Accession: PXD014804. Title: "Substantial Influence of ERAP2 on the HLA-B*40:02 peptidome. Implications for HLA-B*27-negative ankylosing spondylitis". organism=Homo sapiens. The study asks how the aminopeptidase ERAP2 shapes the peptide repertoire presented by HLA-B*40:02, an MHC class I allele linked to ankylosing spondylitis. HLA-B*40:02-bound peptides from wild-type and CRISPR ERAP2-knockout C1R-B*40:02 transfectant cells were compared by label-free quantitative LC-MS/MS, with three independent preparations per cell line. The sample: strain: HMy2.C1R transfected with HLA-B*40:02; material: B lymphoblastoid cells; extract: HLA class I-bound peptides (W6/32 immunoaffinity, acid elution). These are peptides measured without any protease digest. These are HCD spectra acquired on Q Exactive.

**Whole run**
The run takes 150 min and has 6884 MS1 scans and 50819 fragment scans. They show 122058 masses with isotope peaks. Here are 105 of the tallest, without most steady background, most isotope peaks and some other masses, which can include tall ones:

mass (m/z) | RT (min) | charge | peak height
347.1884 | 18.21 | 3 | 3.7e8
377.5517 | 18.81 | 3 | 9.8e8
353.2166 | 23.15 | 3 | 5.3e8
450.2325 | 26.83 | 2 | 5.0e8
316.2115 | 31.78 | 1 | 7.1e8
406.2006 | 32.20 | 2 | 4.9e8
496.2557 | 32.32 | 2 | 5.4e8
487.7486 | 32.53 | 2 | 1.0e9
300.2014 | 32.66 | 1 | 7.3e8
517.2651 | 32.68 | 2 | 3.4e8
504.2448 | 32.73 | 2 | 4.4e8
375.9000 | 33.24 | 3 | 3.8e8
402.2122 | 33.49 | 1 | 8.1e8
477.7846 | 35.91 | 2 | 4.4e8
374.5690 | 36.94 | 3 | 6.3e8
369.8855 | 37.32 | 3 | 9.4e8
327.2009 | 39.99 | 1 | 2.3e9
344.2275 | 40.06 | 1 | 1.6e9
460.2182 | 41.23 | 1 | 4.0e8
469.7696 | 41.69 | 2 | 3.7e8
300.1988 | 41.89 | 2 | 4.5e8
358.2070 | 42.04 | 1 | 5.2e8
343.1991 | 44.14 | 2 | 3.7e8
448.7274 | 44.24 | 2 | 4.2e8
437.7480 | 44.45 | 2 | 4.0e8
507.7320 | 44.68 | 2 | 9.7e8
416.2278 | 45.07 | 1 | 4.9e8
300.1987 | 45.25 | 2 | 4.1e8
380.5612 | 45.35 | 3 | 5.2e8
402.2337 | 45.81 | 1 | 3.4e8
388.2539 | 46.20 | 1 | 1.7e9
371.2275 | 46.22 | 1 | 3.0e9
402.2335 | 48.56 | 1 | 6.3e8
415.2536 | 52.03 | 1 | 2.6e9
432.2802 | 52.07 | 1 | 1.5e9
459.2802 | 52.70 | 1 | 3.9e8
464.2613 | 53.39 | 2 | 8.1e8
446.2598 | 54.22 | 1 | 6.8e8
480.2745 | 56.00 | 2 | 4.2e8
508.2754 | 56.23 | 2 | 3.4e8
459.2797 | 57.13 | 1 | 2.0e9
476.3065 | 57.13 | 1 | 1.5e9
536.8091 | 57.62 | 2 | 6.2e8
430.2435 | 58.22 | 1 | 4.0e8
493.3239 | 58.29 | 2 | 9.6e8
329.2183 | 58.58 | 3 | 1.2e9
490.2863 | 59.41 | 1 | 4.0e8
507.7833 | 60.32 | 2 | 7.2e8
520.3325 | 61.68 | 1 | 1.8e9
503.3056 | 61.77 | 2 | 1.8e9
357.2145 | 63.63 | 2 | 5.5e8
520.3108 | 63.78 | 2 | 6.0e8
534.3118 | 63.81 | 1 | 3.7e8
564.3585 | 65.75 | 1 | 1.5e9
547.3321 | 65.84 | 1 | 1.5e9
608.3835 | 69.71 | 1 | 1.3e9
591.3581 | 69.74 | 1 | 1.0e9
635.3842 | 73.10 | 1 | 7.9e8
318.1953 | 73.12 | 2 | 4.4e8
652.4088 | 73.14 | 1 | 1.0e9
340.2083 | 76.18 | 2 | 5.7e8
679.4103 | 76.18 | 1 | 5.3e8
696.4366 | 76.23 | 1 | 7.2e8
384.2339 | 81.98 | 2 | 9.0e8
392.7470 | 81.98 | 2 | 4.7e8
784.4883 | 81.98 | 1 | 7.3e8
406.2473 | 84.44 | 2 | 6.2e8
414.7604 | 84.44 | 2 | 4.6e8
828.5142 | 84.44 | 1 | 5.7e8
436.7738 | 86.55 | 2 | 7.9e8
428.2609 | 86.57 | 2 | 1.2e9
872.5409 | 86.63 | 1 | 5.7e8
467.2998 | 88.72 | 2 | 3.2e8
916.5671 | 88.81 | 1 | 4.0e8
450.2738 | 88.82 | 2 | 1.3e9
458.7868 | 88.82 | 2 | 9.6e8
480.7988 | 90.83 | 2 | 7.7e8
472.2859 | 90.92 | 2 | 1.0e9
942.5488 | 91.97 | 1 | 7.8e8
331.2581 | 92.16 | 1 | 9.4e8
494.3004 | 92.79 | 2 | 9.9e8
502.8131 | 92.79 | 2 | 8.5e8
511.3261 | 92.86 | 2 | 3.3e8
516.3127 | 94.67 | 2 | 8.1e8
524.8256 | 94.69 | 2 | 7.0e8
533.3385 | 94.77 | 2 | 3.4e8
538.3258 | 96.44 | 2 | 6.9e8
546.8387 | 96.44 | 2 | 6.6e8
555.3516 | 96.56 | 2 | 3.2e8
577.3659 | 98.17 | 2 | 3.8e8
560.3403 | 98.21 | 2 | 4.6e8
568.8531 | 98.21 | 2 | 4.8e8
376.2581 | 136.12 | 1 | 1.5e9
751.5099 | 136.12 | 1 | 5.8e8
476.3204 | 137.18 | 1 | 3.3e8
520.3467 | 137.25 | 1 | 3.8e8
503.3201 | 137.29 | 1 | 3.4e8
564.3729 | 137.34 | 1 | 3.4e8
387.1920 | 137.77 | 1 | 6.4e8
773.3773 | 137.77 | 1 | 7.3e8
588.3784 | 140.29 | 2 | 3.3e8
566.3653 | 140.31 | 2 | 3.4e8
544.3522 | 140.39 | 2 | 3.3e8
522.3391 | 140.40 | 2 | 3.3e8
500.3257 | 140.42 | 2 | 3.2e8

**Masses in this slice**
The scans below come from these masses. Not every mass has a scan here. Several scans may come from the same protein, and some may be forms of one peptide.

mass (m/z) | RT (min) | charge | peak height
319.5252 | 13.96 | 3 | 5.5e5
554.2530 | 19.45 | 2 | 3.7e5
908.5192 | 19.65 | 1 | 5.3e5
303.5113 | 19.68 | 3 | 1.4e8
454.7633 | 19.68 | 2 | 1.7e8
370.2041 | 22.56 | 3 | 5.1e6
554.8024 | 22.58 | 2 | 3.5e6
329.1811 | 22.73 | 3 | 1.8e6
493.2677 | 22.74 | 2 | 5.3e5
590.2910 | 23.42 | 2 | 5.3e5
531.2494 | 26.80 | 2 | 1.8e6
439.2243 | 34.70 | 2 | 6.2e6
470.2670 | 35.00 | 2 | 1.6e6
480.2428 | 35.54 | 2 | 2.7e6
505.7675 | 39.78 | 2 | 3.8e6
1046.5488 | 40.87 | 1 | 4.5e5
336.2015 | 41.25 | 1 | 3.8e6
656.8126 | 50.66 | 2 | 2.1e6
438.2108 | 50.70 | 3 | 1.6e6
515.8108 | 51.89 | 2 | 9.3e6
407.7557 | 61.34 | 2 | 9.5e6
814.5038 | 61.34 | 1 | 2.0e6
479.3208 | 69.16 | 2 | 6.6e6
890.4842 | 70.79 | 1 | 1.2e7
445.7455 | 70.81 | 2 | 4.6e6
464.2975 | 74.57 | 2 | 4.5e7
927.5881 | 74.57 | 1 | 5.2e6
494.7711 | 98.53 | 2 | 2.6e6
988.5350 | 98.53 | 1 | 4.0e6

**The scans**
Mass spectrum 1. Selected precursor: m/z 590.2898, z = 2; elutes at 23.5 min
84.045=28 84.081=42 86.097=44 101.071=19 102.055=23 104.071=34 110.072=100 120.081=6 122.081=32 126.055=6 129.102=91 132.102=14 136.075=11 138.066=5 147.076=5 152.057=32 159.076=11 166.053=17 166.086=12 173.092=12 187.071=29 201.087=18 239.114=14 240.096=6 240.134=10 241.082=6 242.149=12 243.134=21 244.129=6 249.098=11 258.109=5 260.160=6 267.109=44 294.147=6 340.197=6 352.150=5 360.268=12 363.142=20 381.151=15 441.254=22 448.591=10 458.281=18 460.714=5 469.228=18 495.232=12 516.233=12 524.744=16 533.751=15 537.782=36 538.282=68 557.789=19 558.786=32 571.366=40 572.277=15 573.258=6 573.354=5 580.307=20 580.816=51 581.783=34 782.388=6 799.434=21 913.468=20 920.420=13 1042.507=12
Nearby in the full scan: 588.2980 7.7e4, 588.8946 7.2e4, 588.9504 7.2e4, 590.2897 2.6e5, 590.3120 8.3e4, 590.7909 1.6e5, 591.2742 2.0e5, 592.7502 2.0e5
Peak identities:
- y1 +L, 132.102
- y2 +Q, 260.160
- y7, 799.434
- y8 +N, 913.468
- y9 +E, 1042.507
- b2 +HE, 267.109
- b3 +N, 381.151
- b8, 920.420
- b8(2+), 460.714
- b9(2+) +Q, 524.744
- y2-18, 242.149
- y2-17, 243.134
- b2-18, 249.098
- b3-18, 363.142
- b9-17(2+), 516.233
- a2, 239.114
- parent-17(2+), 581.783
- internal-NPK, 340.197
- E-18 immonium, 84.045
- K-17 immonium, 84.081
- L/I immonium, 86.097
- Q immonium, 101.071
- E immonium, 102.055
- H immonium, 110.072
Candidate sequences: {"HENPKANEQL": 0.99}
Protein: N-acetyltransferase ESCO1 (ESCO1, Q5FWF5)

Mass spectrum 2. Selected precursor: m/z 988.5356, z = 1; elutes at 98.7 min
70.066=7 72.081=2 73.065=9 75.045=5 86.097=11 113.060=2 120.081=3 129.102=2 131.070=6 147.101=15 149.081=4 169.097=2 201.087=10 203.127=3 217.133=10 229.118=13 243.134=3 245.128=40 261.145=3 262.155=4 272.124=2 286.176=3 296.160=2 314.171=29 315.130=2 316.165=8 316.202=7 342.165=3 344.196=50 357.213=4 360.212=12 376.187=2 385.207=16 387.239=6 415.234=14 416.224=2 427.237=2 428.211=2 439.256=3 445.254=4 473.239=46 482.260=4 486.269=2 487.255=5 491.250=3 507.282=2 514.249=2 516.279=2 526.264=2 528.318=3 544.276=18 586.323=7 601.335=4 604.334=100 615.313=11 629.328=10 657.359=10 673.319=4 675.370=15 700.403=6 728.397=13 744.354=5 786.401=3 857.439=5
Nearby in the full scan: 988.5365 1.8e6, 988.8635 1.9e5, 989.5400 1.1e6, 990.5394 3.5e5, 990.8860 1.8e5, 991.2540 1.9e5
Peak identities:
- y2 +EI, 261.145
- y3 +V, 360.212
- y4 +F, 507.282
- y5 +P, 604.334
- y6 +A, 675.370
- b2 +AE, 201.087
- b3 +I, 314.171
- b4 +A, 385.207
- b5 +P, 482.260
- b6 +F, 629.328
- b7 +V, 728.397
- b8 +E, 857.439
- y2-18, 243.134
- y5-18, 586.323
- y6-18, 657.359
- a3, 286.176
- a4, 357.213
- a6, 601.335
- a7, 700.403
- internal-AP, 169.097
- internal-PF-28, 217.133
- internal-VE, 229.118
- internal-PF, 245.128
- internal-APF, 316.165
- internal-PFV, 344.196
- internal-FVE, 376.187
- internal-APFV, 415.234
- internal-PFVE, 473.239
- P immonium, 70.066
- V immonium, 72.081
- L/I immonium, 86.097
- F immonium, 120.081
Candidate sequences: {"AEIAPFVEI": 0.99}
Protein: Exportin-2 (CSE1L, P55060)

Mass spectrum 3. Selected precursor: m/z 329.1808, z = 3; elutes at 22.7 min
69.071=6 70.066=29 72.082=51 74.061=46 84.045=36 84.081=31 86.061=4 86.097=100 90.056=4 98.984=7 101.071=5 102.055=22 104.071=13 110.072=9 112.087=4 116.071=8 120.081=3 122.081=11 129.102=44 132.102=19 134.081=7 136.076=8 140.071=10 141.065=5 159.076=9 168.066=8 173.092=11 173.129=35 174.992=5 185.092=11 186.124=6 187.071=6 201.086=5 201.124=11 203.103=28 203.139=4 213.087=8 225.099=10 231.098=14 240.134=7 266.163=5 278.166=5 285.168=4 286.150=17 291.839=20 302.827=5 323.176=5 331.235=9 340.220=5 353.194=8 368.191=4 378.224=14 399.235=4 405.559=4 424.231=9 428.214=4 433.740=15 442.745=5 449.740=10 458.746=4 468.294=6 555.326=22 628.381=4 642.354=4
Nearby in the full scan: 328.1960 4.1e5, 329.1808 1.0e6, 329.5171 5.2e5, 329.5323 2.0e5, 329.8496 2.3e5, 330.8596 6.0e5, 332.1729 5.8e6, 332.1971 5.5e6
Peak identities:
- y1 +L, 132.102
- y2 +A, 203.139
- y3 +K, 331.235
- y4 +H, 468.294
- y5 +S, 555.326
- y5(2+), 278.166
- y7(2+) +TV, 378.224
- y8(2+) +E, 442.745
- b2 +TE, 231.098
- y8-18(2+), 433.740
- b2-18, 213.087
- a1, 74.061
- a2, 203.103
- parent-18(3+), 323.176
- internal-TV-28, 173.129
- internal-TV, 201.124
- internal-SH, 225.099
- internal-HK, 266.163
- internal-SHK, 353.194
- internal-SHKA, 424.231
- V immonium, 72.082
- E-18 immonium, 84.045
- K-17 immonium, 84.081
- L/I immonium, 86.097
- E immonium, 102.055
- H immonium, 110.072
Candidate sequences: {"TETVSHKAL": 0.99}
Protein: RNA ligase 1 (RLIG1, Q8N999)

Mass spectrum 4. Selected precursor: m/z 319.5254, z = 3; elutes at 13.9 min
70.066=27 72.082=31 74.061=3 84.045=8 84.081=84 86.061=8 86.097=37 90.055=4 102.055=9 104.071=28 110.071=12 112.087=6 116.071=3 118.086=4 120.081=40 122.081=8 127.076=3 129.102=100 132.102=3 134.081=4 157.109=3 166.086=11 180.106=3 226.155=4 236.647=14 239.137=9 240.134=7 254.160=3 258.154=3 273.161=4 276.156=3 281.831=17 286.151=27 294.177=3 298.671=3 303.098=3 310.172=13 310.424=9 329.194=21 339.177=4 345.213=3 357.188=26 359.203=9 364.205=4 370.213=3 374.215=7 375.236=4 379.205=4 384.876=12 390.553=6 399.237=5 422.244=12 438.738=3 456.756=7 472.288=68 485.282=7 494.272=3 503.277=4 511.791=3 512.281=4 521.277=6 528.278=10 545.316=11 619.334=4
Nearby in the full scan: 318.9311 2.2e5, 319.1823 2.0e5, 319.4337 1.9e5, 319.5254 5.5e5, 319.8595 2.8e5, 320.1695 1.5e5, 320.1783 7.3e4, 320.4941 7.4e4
Peak identities:
- y1 +L, 132.102
- y3 +RS, 375.236
- y4 +P, 472.288
- y4(2+), 236.647
- b2 +RE, 286.151
- b3 +A, 357.188
- b4 +K, 485.282
- b3-18, 339.177
- a2, 258.154
- a3, 329.194
- P immonium, 70.066
- E-18 immonium, 84.045
- K-17 immonium, 84.081
- L/I immonium, 86.097
- E immonium, 102.055
- R-17 immonium, 112.087
Candidate sequences: {"REAKPRSL": 0.99}
Protein: Serine/threonine-protein kinase MARK2 (MARK2, Q7KZI7)

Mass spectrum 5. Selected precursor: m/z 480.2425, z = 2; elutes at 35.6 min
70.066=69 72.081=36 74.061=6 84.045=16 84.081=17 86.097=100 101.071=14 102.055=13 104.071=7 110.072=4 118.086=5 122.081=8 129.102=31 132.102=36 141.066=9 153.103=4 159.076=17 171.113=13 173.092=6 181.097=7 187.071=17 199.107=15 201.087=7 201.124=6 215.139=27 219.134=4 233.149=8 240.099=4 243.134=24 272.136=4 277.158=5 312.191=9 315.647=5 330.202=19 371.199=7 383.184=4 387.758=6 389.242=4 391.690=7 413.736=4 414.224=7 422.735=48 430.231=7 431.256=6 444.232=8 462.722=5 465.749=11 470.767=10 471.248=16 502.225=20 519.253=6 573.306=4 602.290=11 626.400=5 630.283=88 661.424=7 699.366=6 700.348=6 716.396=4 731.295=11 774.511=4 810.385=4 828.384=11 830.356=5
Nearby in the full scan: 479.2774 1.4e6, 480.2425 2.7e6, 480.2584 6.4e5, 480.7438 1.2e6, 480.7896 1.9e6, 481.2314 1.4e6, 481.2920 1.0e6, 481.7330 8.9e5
Peak identities:
- y1 +L, 132.102
- y2 +T, 233.149
- y3 +P, 330.202
- b2 +RD, 272.136
- b4 +TE, 502.225
- b5 +Q, 630.283
- b5(2+), 315.647
- b7 +PT, 828.384
- y2-18, 215.139
- y3-18, 312.191
- a5, 602.290
- internal-PT-28, 171.113
- internal-PT-18, 181.097
- internal-PT, 199.107
- P immonium, 70.066
- T immonium, 74.061
- E-18 immonium, 84.045
- L/I immonium, 86.097
- Q immonium, 101.071
- E immonium, 102.055
Candidate sequences: {"RDTEQPTL": 0.99}
Protein: Serine/threonine-protein kinase MARK2 (MARK2, Q7KZI7)

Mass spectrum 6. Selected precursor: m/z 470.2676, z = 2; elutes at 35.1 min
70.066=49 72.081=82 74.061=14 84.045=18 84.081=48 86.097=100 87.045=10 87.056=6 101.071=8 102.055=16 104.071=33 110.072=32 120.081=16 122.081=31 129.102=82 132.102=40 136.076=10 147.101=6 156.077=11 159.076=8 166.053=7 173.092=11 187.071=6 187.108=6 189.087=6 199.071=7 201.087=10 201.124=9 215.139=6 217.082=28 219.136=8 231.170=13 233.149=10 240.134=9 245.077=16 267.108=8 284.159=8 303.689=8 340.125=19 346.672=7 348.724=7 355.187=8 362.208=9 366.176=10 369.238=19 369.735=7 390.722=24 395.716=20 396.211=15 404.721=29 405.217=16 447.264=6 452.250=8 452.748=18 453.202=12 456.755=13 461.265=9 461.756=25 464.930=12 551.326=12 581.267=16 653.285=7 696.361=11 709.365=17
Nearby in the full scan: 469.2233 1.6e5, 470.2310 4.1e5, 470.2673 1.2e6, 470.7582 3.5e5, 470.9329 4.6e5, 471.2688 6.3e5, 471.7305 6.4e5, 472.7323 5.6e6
Peak identities:
- y1 +L, 132.102
- y2 +V, 231.170
- y6(2+), 369.238
- b3 +SDH, 340.125
- b4 +I, 453.202
- b5 +Q, 581.267
- b6 +K, 709.365
- b6(2+), 355.187
- b7(2+) +V, 404.721
- b6-17(2+), 346.672
- b7-18(2+), 395.716
- b7-17(2+), 396.211
- parent-18(2+), 461.265
- parent-17(2+), 461.756
- internal-DHI, 366.176
- V immonium, 72.081
- Q-17 immonium, 84.045
- K-17 immonium, 84.081
- L/I immonium, 86.097
- Q immonium, 101.071
- H immonium, 110.072
Candidate sequences: {"SDHIQKVL": 0.99}
Protein: Coatomer subunit gamma-2 (COPG2, Q9UBF2)

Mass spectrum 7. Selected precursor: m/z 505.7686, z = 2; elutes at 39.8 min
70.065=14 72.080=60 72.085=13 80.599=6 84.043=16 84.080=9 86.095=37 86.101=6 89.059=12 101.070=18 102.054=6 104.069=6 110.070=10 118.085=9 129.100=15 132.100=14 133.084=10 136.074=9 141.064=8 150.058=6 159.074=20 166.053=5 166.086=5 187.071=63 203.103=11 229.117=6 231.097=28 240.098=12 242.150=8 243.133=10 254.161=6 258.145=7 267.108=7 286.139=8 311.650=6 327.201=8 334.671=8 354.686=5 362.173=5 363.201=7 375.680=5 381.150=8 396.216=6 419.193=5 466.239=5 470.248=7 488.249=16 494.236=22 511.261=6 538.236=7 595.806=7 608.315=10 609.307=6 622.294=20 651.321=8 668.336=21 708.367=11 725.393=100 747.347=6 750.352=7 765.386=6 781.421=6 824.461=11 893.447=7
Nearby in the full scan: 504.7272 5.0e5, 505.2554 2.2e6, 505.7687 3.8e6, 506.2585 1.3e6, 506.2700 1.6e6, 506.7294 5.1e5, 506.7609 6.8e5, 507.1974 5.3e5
Peak identities:
- y1 +V, 118.085
- y6, 725.393
- y6(2+), 363.201
- y7 +V, 824.461
- b2 +GE, 187.071
- b3 +V, 286.139
- b7, 765.386
- b8 +Q, 893.447
- y2-17, 229.117
- y6-17, 708.367
- y6-17(2+), 354.686
- a2, 159.074
- a3, 258.145
- internal-PR, 254.161
- internal-RPEQ, 511.261
- internal-PRPEQ, 608.315
- P immonium, 70.065
- V immonium, 72.080
- E-18 immonium, 84.043
- Q immonium, 101.070
- E immonium, 102.054
Candidate sequences: {"GEVPRPEQV": 0.95}
Protein: Separin (ESPL1, Q14674)

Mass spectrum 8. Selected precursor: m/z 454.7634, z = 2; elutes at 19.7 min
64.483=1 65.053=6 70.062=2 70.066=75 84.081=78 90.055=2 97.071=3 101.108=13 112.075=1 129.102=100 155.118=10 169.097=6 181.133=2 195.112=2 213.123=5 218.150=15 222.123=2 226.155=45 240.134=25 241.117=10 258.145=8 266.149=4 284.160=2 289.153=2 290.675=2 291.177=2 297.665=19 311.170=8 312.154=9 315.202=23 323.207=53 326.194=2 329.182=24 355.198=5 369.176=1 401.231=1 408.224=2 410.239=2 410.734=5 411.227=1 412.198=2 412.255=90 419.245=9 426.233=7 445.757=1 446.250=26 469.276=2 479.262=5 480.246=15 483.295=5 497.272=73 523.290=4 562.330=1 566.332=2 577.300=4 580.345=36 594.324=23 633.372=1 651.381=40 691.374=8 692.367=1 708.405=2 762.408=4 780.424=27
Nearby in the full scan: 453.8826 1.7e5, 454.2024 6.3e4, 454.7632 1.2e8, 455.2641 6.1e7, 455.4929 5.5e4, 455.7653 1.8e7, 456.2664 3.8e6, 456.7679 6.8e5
Peak identities:
- y1 +A, 90.055
- y2 +K, 218.150
- y3 +P, 315.202
- y4 +P, 412.255
- y5 +A, 483.295
- y6 +P, 580.345
- y6(2+), 290.675
- y7 +A, 651.381
- y7(2+), 326.194
- y8 +E, 780.424
- b2 +KE, 258.145
- b3 +A, 329.182
- b4 +P, 426.233
- b5 +A, 497.272
- b6 +P, 594.324
- b6(2+), 297.665
- b7 +P, 691.374
- b8(2+) +K, 410.239
- y8-18, 762.408
- b2-18, 240.134
- b2-17, 241.117
- b3-18, 311.170
- b3-17, 312.154
- b4-18, 408.224
- b5-18, 479.262
- b5-17, 480.246
- b6-17, 577.300
- b6-17(2+), 289.153
- b8-18(2+), 401.231
- a1, 101.108
- a5, 469.276
- a6, 566.332
- parent-18(2+), 445.757
- parent-17(2+), 446.250
- internal-AP, 169.097
- internal-PP, 195.112
- internal-PK, 226.155
- internal-PAP, 266.149
- internal-PPK, 323.207
- internal-EAPA, 369.176
- P immonium, 70.066
- K-17 immonium, 84.081
Candidate sequences: {"KEAPAPPKA": 0.99}
Protein: Large ribosomal subunit protein uL23 (RPL23A, P62750)

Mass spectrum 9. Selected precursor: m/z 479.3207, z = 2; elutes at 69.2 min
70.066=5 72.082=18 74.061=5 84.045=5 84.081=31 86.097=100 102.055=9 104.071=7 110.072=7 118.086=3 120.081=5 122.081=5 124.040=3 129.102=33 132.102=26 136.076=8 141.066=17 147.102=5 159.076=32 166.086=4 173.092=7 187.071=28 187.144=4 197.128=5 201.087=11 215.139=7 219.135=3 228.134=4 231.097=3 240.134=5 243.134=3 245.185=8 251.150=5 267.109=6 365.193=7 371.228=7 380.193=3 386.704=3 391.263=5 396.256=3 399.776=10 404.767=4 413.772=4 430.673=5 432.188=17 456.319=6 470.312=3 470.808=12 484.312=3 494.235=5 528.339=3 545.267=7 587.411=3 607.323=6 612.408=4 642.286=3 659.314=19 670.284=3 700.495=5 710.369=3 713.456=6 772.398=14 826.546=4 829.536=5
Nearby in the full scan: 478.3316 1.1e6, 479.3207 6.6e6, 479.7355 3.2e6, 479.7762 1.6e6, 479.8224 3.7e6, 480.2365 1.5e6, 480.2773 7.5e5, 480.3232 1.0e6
Peak identities:
- y1 +L, 132.102
- y2 +L, 245.185
- y5 +KLT, 587.411
- y6 +I, 700.495
- y7 +E, 829.536
- b3 +KEI, 371.228
- b5 +KL, 612.408
- b6 +T, 713.456
- b7 +L, 826.546
- b7(2+), 413.772
- b2-18, 240.134
- b7-18(2+), 404.767
- parent-18(2+), 470.312
- parent-17(2+), 470.808
- internal-IKLT, 456.319
- internal-EIKL, 484.312
- T immonium, 74.061
- E-18 immonium, 84.045
- K-17 immonium, 84.081
- L/I immonium, 86.097
- E immonium, 102.055
Candidate sequences: {"KEIKLTLL": 0.95}
Protein: Zinc finger CCCH domain-containing protein 18 (ZC3H18, Q86VM9)

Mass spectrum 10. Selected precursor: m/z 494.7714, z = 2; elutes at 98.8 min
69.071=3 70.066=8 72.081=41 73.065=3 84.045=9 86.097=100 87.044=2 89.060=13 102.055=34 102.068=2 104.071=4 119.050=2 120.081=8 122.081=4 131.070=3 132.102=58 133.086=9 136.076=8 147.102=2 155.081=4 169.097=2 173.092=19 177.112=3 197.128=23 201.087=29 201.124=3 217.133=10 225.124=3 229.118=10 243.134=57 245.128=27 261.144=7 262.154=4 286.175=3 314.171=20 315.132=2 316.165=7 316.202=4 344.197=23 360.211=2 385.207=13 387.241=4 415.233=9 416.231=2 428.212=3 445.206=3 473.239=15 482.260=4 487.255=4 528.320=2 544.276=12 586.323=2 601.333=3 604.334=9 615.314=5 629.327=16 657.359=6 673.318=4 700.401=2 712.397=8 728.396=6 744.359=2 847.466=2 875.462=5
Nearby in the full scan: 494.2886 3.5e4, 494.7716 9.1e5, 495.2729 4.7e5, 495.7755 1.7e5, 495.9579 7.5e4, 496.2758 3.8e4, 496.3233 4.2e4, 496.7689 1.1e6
Same neutral mass as scan 2, at another charge and at about the same time. The peaks in common include scan 2's b3, b4, b5, b6, b7, y2, y3 and y5.
Peak identities:
- y1 +I, 132.102
- y2 +E, 261.144
- y3 +V, 360.211
- y5 +PF, 604.334
- b2 +AE, 201.087
- b3 +I, 314.171
- b4 +A, 385.207
- b5 +P, 482.260
- b6 +F, 629.327
- b7 +V, 728.396
- y2-18, 243.134
- y5-18, 586.323
- y6-18, 657.359
- a2, 173.092
- a3, 286.175
- a6, 601.333
- a7, 700.401
- internal-AP, 169.097
- internal-VE-28, 201.124
- internal-PF-28, 217.133
- internal-VE, 229.118
- internal-PF, 245.128
- internal-APF, 316.165
- internal-PFV, 344.197
- internal-APFV, 415.233
- internal-PFVE, 473.239
- P immonium, 70.066
- V immonium, 72.081
- E-18 immonium, 84.045
- L/I immonium, 86.097
- E immonium, 102.055
- F immonium, 120.081
Candidate sequences: {"AEIAPFVEI": 0.99}
Protein: Exportin-2 (CSE1L, P55060)

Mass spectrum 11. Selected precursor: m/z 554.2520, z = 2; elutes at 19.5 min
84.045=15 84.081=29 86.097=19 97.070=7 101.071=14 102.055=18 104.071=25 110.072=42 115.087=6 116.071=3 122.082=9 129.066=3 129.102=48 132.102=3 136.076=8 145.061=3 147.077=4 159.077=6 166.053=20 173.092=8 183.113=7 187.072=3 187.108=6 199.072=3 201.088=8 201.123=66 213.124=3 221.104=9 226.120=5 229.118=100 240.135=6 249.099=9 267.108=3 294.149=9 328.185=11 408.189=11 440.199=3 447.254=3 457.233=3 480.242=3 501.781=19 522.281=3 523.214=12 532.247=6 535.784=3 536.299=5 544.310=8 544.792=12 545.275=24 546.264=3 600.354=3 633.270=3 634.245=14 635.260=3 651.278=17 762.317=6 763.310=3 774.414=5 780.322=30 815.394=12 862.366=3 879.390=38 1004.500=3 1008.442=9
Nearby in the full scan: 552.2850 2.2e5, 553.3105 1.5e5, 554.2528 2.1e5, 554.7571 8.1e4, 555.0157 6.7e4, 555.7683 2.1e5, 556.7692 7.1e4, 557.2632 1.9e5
Peak identities:
- y1 +M[Oxidation], 166.053
- y2 +K, 294.149
- y3 +N, 408.189
- y4 +D, 523.214
- y5 +Q, 651.278
- y6 +E, 780.322
- y7 +V, 879.390
- y7(2+), 440.199
- y8 +E, 1008.442
- b2 +VE, 229.118
- b3 +V, 328.185
- b4 +E, 457.233
- y5-18, 633.270
- y5-17, 634.245
- y6-18, 762.317
- y7-64, 815.394
- y7-17, 862.366
- a2, 201.123
- E-18 immonium, 84.045
- K-17 immonium, 84.081
- Q immonium, 101.071
- E immonium, 102.055
Candidate sequences: {"VEVEQDNKM[Oxidation]": 0.99}
Protein: Rho GTPase-activating protein 45 (ARHGAP45, Q92619)

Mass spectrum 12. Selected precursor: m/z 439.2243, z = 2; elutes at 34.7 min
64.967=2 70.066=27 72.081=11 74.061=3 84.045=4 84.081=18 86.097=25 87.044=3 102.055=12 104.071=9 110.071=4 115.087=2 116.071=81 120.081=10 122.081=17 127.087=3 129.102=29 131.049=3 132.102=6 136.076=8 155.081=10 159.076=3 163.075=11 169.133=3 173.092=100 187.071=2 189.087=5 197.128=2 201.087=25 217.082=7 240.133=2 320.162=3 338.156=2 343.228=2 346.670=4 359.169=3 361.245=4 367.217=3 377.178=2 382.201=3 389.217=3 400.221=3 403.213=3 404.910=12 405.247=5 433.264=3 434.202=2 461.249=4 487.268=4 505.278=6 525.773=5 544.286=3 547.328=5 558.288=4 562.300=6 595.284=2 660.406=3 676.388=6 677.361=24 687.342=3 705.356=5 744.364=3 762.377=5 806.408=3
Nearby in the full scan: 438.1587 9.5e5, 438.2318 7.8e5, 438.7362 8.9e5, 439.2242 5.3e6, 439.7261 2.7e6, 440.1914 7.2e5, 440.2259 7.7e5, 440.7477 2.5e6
Peak identities:
- y1 +P, 116.071
- y2 +G, 173.092
- y3 +F, 320.162
- y7, 677.361
- y8 +E, 806.408
- b2 +AE, 201.087
- b4 +KA, 400.221
- b6 +GT, 558.288
- b7 +F, 705.356
- b8 +G, 762.377
- y2-18, 155.081
- b7-18, 687.342
- b8-18, 744.364
- internal-GT, 159.076
- P immonium, 70.066
- T immonium, 74.061
- E-18 immonium, 84.045
- K-17 immonium, 84.081
- E immonium, 102.055
- F immonium, 120.081
Candidate sequences: {"AEKAGTFGP": 0.99}
Protein: Trafficking protein particle complex subunit 4 (TRAPPC4, Q9Y296)

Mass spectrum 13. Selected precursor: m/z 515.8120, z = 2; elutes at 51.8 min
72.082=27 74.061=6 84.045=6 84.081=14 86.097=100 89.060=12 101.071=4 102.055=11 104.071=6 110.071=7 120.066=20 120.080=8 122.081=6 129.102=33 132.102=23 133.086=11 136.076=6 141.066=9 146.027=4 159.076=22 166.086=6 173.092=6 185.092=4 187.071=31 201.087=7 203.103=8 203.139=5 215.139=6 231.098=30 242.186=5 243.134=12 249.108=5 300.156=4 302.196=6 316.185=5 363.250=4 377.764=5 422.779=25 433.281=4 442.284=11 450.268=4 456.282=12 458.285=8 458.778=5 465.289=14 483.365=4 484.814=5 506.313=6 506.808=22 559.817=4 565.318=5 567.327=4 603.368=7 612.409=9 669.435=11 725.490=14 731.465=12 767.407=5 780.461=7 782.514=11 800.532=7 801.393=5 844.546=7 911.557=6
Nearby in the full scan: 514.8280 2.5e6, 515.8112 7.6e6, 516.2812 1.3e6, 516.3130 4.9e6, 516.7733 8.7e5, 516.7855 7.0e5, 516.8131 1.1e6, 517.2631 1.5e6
Peak identities:
- y1 +T, 120.066
- y2 +E, 249.108
- y5 +KLL, 603.368
- y6 +K, 731.465
- y7 +L, 844.546
- y7(2+), 422.779
- b2 +GE, 187.071
- b3 +L, 300.156
- b6 +KKL, 669.435
- b7 +L, 782.514
- b8 +E, 911.557
- b8(2+), 456.282
- y1-18, 102.055
- y2-18, 231.098
- a2, 159.076
- parent-18(2+), 506.808
- internal-EL-28, 215.139
- internal-LK, 242.186
- internal-EL, 243.134
- internal-LKKL, 483.365
- T immonium, 74.061
- E-18 immonium, 84.045
- K-17 immonium, 84.081
- L/I immonium, 86.097
Candidate sequences: {"GELKKLLET": 0.99}
Protein: Cullin-1 (CUL1, Q13616)

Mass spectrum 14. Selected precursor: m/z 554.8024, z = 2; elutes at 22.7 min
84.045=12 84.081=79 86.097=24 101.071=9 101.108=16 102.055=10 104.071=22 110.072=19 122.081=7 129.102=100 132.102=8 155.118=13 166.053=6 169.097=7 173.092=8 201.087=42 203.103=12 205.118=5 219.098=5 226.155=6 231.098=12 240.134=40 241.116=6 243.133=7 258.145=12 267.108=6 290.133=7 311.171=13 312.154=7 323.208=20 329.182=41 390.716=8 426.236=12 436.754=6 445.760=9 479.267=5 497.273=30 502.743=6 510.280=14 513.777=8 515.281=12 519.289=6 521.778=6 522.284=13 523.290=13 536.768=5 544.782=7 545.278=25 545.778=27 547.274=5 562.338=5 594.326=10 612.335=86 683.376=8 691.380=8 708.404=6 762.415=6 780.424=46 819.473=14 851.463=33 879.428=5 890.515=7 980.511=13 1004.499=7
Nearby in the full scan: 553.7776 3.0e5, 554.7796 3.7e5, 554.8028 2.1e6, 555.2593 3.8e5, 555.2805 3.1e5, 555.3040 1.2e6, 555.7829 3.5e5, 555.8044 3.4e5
Compared with scan 8, this peptide measures about 200.08 Da heavier. Shared peaks include scan 8's b2, b3, b4, b5, b6 and b7. Moved by the same mass, divided by the ion's charge: that scan's b8(2+) to 510.280 (b10(2+) here), y1 to 290.133 (y3 here), y3 to 515.281 (y5 here), y4 to 612.335 (y6 here), y5 to 683.376 (y7 here).
Peak identities:
- y2 +EA, 219.098
- y3 +A, 290.133
- y5 +PK, 515.281
- y6 +P, 612.335
- y7 +A, 683.376
- y8 +P, 780.424
- y8(2+), 390.716
- y9 +A, 851.463
- y10 +E, 980.511
- b2 +KE, 258.145
- b3 +A, 329.182
- b4 +P, 426.236
- b5 +A, 497.273
- b6 +P, 594.326
- b7 +P, 691.380
- b8 +K, 819.473
- b9 +A, 890.515
- b9(2+), 445.760
- b10(2+) +E, 510.280
- y2-18, 201.087
- y8-18, 762.415
- b2-18, 240.134
- b2-17, 241.116
- b3-18, 311.171
- b3-17, 312.154
- b5-18, 479.267
- b9-18(2+), 436.754
- a1, 101.108
- internal-AP, 169.097
- internal-PK, 226.155
- internal-PPK, 323.208
- internal-PPKAE, 523.290
- internal-PAPPKA, 562.338
- E-18 immonium, 84.045
- K-17 immonium, 84.081
- E immonium, 102.055
Candidate sequences: {"KEAPAPPKAEA": 0.99}
Protein: Large ribosomal subunit protein uL23 (RPL23A, P62750)

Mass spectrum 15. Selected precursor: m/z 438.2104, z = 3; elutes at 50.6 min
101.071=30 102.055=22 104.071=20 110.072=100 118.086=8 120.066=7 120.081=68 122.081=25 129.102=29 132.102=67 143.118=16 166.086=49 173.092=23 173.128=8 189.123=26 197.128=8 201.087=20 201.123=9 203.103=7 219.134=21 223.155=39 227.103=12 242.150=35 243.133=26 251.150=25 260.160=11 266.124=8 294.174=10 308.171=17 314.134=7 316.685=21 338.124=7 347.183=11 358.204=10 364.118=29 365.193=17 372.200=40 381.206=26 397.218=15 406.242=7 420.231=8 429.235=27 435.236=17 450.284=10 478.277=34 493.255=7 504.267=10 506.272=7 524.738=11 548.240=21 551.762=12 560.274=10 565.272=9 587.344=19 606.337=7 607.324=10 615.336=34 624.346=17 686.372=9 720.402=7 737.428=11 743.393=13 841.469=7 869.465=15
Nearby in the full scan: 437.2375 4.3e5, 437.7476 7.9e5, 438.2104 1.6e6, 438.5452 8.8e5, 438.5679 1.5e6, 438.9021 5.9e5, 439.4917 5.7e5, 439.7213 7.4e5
Peak identities:
- y1 +F, 166.086
- b4, 548.240
- b8(2+), 524.738
- b9-18(2+), 565.272
- E immonium, 102.055
- F immonium, 120.081
Candidate sequences: {"REFDKENEVF": 0.90}
Protein: Zinc finger CCCH domain-containing protein 18 (ZC3H18, Q86VM9)

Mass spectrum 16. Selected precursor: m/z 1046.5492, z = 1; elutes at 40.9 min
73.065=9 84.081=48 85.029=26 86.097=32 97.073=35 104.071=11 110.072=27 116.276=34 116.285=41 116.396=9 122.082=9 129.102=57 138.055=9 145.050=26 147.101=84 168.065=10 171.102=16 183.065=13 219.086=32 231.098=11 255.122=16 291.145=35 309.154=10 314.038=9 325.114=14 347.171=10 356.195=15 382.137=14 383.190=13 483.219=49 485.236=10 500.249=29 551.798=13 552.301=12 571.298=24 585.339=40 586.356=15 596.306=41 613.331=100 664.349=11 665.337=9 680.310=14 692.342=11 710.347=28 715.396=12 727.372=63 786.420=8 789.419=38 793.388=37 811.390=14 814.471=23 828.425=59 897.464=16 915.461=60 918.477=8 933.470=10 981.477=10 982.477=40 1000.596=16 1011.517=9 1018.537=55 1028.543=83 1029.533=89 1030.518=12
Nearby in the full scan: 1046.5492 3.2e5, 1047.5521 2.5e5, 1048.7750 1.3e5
Peak identities:
- y8, 789.419
- b5, 500.249
- b6 +I, 613.331
- b7 +N, 727.372
- b8 +T, 828.425
- b9 +S, 915.461
- b5-17, 483.219
- b6-17, 596.306
- b7-17, 710.347
- b8-17, 811.390
- a6, 585.339
- parent-18, 1028.543
- parent-17, 1029.533
- internal-AGNI, 356.195
- K-17 immonium, 84.081
- L/I immonium, 86.097
Candidate sequences: {"KEAGNINTSL": 0.99}
Protein: Kinesin-like protein KIF20A (KIF20A, O95235)

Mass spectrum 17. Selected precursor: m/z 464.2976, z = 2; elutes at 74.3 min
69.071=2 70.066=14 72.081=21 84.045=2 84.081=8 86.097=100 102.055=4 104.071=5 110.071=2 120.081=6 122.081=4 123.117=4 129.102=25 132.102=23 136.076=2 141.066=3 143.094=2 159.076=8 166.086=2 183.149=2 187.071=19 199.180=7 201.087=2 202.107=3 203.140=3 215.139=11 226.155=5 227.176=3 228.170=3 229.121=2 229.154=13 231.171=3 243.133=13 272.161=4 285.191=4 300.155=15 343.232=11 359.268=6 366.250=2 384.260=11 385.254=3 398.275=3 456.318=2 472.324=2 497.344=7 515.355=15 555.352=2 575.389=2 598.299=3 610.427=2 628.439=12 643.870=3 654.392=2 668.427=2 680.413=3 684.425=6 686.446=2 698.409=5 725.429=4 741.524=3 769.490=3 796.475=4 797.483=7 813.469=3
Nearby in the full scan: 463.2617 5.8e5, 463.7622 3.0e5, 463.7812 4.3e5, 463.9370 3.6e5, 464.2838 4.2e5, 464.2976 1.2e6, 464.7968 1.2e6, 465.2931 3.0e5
Peak identities:
- y1 +L, 132.102
- y2 +V, 231.171
- y3 +K, 359.268
- y5 +GV, 515.355
- y6 +I, 628.439
- y7 +I, 741.524
- b2 +GE, 187.071
- b3 +I, 300.155
- a2, 159.076
- a3, 272.161
- internal-II-28, 199.180
- internal-EI-28, 215.139
- internal-II, 227.176
- internal-VK, 228.170
- internal-EI, 243.133
- internal-GVK, 285.191
- internal-GVKV, 384.260
- internal-IGVK, 398.275
- V immonium, 72.081
- E-18 immonium, 84.045
- K-17 immonium, 84.081
- L/I immonium, 86.097
- E immonium, 102.055
Candidate sequences: {"GEIIGVKVL": 0.99}
Protein: Inorganic pyrophosphatase (PPA1, Q15181)

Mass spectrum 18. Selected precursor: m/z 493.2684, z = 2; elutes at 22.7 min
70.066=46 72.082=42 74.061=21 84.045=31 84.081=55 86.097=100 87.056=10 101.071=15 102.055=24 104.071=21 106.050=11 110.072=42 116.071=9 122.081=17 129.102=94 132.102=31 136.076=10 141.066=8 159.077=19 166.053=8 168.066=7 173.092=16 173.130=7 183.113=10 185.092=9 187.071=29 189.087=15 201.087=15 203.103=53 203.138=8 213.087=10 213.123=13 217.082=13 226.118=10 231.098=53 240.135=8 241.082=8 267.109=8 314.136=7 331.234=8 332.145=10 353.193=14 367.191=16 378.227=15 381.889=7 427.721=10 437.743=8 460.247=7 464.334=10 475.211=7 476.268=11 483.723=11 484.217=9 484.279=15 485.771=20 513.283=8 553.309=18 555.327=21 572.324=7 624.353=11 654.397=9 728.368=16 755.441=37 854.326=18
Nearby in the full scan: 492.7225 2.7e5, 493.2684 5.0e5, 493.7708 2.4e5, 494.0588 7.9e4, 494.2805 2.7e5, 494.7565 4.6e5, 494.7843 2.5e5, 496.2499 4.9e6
Same neutral mass as scan 3, in a different charge state and at about the same time. The peaks in common include that scan's b2, y1, y2, y3, y5 and y7(2+).
Peak identities:
- y1 +L, 132.102
- y2 +A, 203.138
- y3 +K, 331.234
- y5 +SH, 555.327
- y6 +V, 654.397
- y7 +T, 755.441
- y7(2+), 378.227
- b2 +TE, 231.098
- b3 +T, 332.145
- b8(2+), 427.721
- b2-18, 213.087
- b3-18, 314.136
- a1, 74.061
- a2, 203.103
- internal-SHK, 353.193
- V immonium, 72.082
- E-18 immonium, 84.045
- K-17 immonium, 84.081
- L/I immonium, 86.097
- E immonium, 102.055
- H immonium, 110.072
Candidate sequences: {"TETVSHKAL": 0.99}
Protein: RNA ligase 1 (RLIG1, Q8N999)

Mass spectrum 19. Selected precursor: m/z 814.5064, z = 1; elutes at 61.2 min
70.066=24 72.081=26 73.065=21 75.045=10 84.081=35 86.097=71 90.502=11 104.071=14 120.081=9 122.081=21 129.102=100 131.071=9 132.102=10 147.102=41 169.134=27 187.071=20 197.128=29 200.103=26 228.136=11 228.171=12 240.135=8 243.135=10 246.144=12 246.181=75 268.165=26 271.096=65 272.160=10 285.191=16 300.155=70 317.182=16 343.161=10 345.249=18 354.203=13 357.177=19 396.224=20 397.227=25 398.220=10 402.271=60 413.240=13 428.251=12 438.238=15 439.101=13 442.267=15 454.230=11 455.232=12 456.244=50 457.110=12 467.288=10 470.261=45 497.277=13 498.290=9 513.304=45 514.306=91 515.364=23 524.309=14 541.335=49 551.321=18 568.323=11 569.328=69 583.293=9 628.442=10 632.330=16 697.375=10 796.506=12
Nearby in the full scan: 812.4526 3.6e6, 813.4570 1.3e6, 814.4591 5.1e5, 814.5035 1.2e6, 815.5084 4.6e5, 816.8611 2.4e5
Against scan 17, the neutral mass is about 113.08 Da lighter. Shared peaks include that scan's b2 and b3. Moved by the same mass: that scan's y3 to 246.181 (y2 here), y5 to 402.271 (y4 here), y7 to 628.442 (y6 here).
Peak identities:
- y2 +KV, 246.181
- y3 +V, 345.249
- y4 +G, 402.271
- y6 +II, 628.442
- b2 +GE, 187.071
- b3 +I, 300.155
- b4 +I, 413.240
- b5 +G, 470.261
- b6 +V, 569.328
- y2-18, 228.171
- b6-18, 551.321
- a3, 272.160
- a5, 442.267
- a6, 541.335
- internal-GVK, 285.191
- V immonium, 72.081
- K-17 immonium, 84.081
- L/I immonium, 86.097
Candidate sequences: {"GEIIGVKV": 0.99}
Protein: Inorganic pyrophosphatase (PPA1, Q15181)

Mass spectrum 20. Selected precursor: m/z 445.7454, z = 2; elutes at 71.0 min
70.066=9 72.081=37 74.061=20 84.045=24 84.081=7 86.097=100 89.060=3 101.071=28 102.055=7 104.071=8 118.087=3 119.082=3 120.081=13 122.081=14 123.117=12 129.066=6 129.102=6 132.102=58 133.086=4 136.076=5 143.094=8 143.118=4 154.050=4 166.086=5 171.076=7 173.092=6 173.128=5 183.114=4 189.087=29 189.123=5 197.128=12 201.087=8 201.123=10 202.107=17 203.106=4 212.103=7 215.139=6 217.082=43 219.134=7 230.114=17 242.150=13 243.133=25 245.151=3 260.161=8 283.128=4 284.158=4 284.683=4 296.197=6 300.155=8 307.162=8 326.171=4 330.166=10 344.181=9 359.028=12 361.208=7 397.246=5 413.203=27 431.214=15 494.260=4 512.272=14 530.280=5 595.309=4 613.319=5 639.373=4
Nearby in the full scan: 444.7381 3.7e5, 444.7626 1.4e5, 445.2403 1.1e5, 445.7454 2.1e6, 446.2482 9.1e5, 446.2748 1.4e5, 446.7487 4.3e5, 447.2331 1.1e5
Peak identities:
- y1 +L, 132.102
- y2 +Q, 260.161
- y3 +T, 361.208
- b2 +SE, 217.082
- b3 +L, 330.166
- b4 +T, 431.214
- b5 +V, 530.280
- y2-18, 242.150
- y2-17, 243.133
- y3-17, 344.181
- b4-18, 413.203
- b5-18, 512.272
- b6-18, 613.319
- a2, 189.087
- internal-TV-28, 173.128
- internal-TV-18, 183.114
- internal-LT-18, 197.128
- internal-TV, 201.123
- internal-TQ-18, 212.103
- internal-LT, 215.139
- internal-TQ, 230.114
- V immonium, 72.081
- T immonium, 74.061
- E-18 immonium, 84.045
- L/I immonium, 86.097
- Q immonium, 101.071
- E immonium, 102.055
Candidate sequences: {"SELTVTQL": 0.99}
Protein: Kanadaptin (SLC4A1AP, Q9BWU0)

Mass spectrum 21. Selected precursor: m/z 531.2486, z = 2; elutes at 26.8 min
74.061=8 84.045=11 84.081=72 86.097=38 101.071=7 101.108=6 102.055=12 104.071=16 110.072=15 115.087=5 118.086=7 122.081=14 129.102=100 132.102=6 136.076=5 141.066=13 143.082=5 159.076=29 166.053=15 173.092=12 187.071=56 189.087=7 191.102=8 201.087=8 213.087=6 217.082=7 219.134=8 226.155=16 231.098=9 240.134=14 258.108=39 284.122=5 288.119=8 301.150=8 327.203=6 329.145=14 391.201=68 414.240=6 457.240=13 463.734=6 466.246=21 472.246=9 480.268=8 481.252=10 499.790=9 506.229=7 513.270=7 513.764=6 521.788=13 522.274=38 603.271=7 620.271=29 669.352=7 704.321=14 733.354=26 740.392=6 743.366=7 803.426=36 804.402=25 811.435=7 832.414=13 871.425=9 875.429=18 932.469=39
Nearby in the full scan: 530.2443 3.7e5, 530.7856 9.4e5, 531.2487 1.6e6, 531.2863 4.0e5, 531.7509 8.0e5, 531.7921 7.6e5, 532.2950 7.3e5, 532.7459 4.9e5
Peak identities:
- y1 +M[Oxidation], 166.053
- y3 +PK, 391.201
- y4 +D, 506.229
- y5 +N, 620.271
- y6 +L, 733.354
- y8 +AA, 875.429
- b2 +GE, 187.071
- b3 +A, 258.108
- b4 +A, 329.145
- y3-64, 327.203
- y6-64, 669.352
- y7-64, 740.392
- y8-64, 811.435
- a2, 159.076
- a4, 301.150
- E-18 immonium, 84.045
- K-17 immonium, 84.081
- L/I immonium, 86.097
- K immonium, 101.108
- E immonium, 102.055
Candidate sequences: {"GEAALNDPKM[Oxidation]": 0.99}
Protein: Cullin-1 (CUL1, Q13616)

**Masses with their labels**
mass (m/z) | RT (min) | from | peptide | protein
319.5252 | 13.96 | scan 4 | REAKPRSL | MARK2
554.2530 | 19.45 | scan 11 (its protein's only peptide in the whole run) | VEVEQDNKM[Oxidation] | ARHGAP45 (rests on one peptide)
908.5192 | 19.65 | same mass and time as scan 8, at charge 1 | KEAPAPPKA | RPL23A
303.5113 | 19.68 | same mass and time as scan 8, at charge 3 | KEAPAPPKA | RPL23A
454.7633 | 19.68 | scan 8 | KEAPAPPKA | RPL23A
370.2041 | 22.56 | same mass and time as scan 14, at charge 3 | KEAPAPPKAEA | RPL23A
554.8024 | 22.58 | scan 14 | KEAPAPPKAEA | RPL23A
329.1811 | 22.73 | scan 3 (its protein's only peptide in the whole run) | TETVSHKAL | RLIG1 (rests on one peptide)
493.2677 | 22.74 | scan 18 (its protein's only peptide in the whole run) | TETVSHKAL | RLIG1 (rests on one peptide)
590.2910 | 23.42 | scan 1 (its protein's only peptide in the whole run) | HENPKANEQL | ESCO1 (rests on one peptide)
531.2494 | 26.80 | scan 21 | GEAALNDPKM[Oxidation] | CUL1
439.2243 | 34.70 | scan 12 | AEKAGTFGP | TRAPPC4
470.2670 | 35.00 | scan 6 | SDHIQKVL | COPG2
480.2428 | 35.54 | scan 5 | RDTEQPTL | MARK2
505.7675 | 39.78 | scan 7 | GEVPRPEQV | ESPL1
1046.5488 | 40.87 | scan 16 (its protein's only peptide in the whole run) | KEAGNINTSL | KIF20A (rests on one peptide)
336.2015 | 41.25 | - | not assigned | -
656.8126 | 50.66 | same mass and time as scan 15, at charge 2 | REFDKENEVF | ZC3H18
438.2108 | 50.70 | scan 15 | REFDKENEVF | ZC3H18
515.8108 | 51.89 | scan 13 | GELKKLLET | CUL1
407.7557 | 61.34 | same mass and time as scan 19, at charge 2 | GEIIGVKV | PPA1
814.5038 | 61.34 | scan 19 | GEIIGVKV | PPA1
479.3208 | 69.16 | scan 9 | KEIKLTLL | ZC3H18
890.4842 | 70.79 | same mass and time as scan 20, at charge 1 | SELTVTQL | SLC4A1AP
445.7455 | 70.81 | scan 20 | SELTVTQL | SLC4A1AP
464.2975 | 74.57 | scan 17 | GEIIGVKVL | PPA1
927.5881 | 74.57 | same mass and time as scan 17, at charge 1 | GEIIGVKVL | PPA1
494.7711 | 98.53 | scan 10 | AEIAPFVEI | CSE1L
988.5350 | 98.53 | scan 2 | AEIAPFVEI | CSE1L

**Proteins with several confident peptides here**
- Scans 4 and 5: 2 peptides of Serine/threonine-protein kinase MARK2 (MARK2, Q7KZI7). These scans cover residues 14-21 and 686-693 of its 788 residues.
- Scans 8 and 14: 2 peptides of Large ribosomal subunit protein uL23 (RPL23A, P62750). These scans cover residues 7-17 of its 156 residues.
- Scans 9 and 15: 2 peptides of Zinc finger CCCH domain-containing protein 18 (ZC3H18, Q86VM9). These scans cover residues 339-348 and 814-821 of its 953 residues.
- Scans 13 and 21: 2 peptides of Cullin-1 (CUL1, Q13616). These scans cover residues 334-342 and 356-365 of its 776 residues.
- Scans 17 and 19: 2 peptides of Inorganic pyrophosphatase (PPA1, Q15181). These scans cover residues 133-141 of its 289 residues.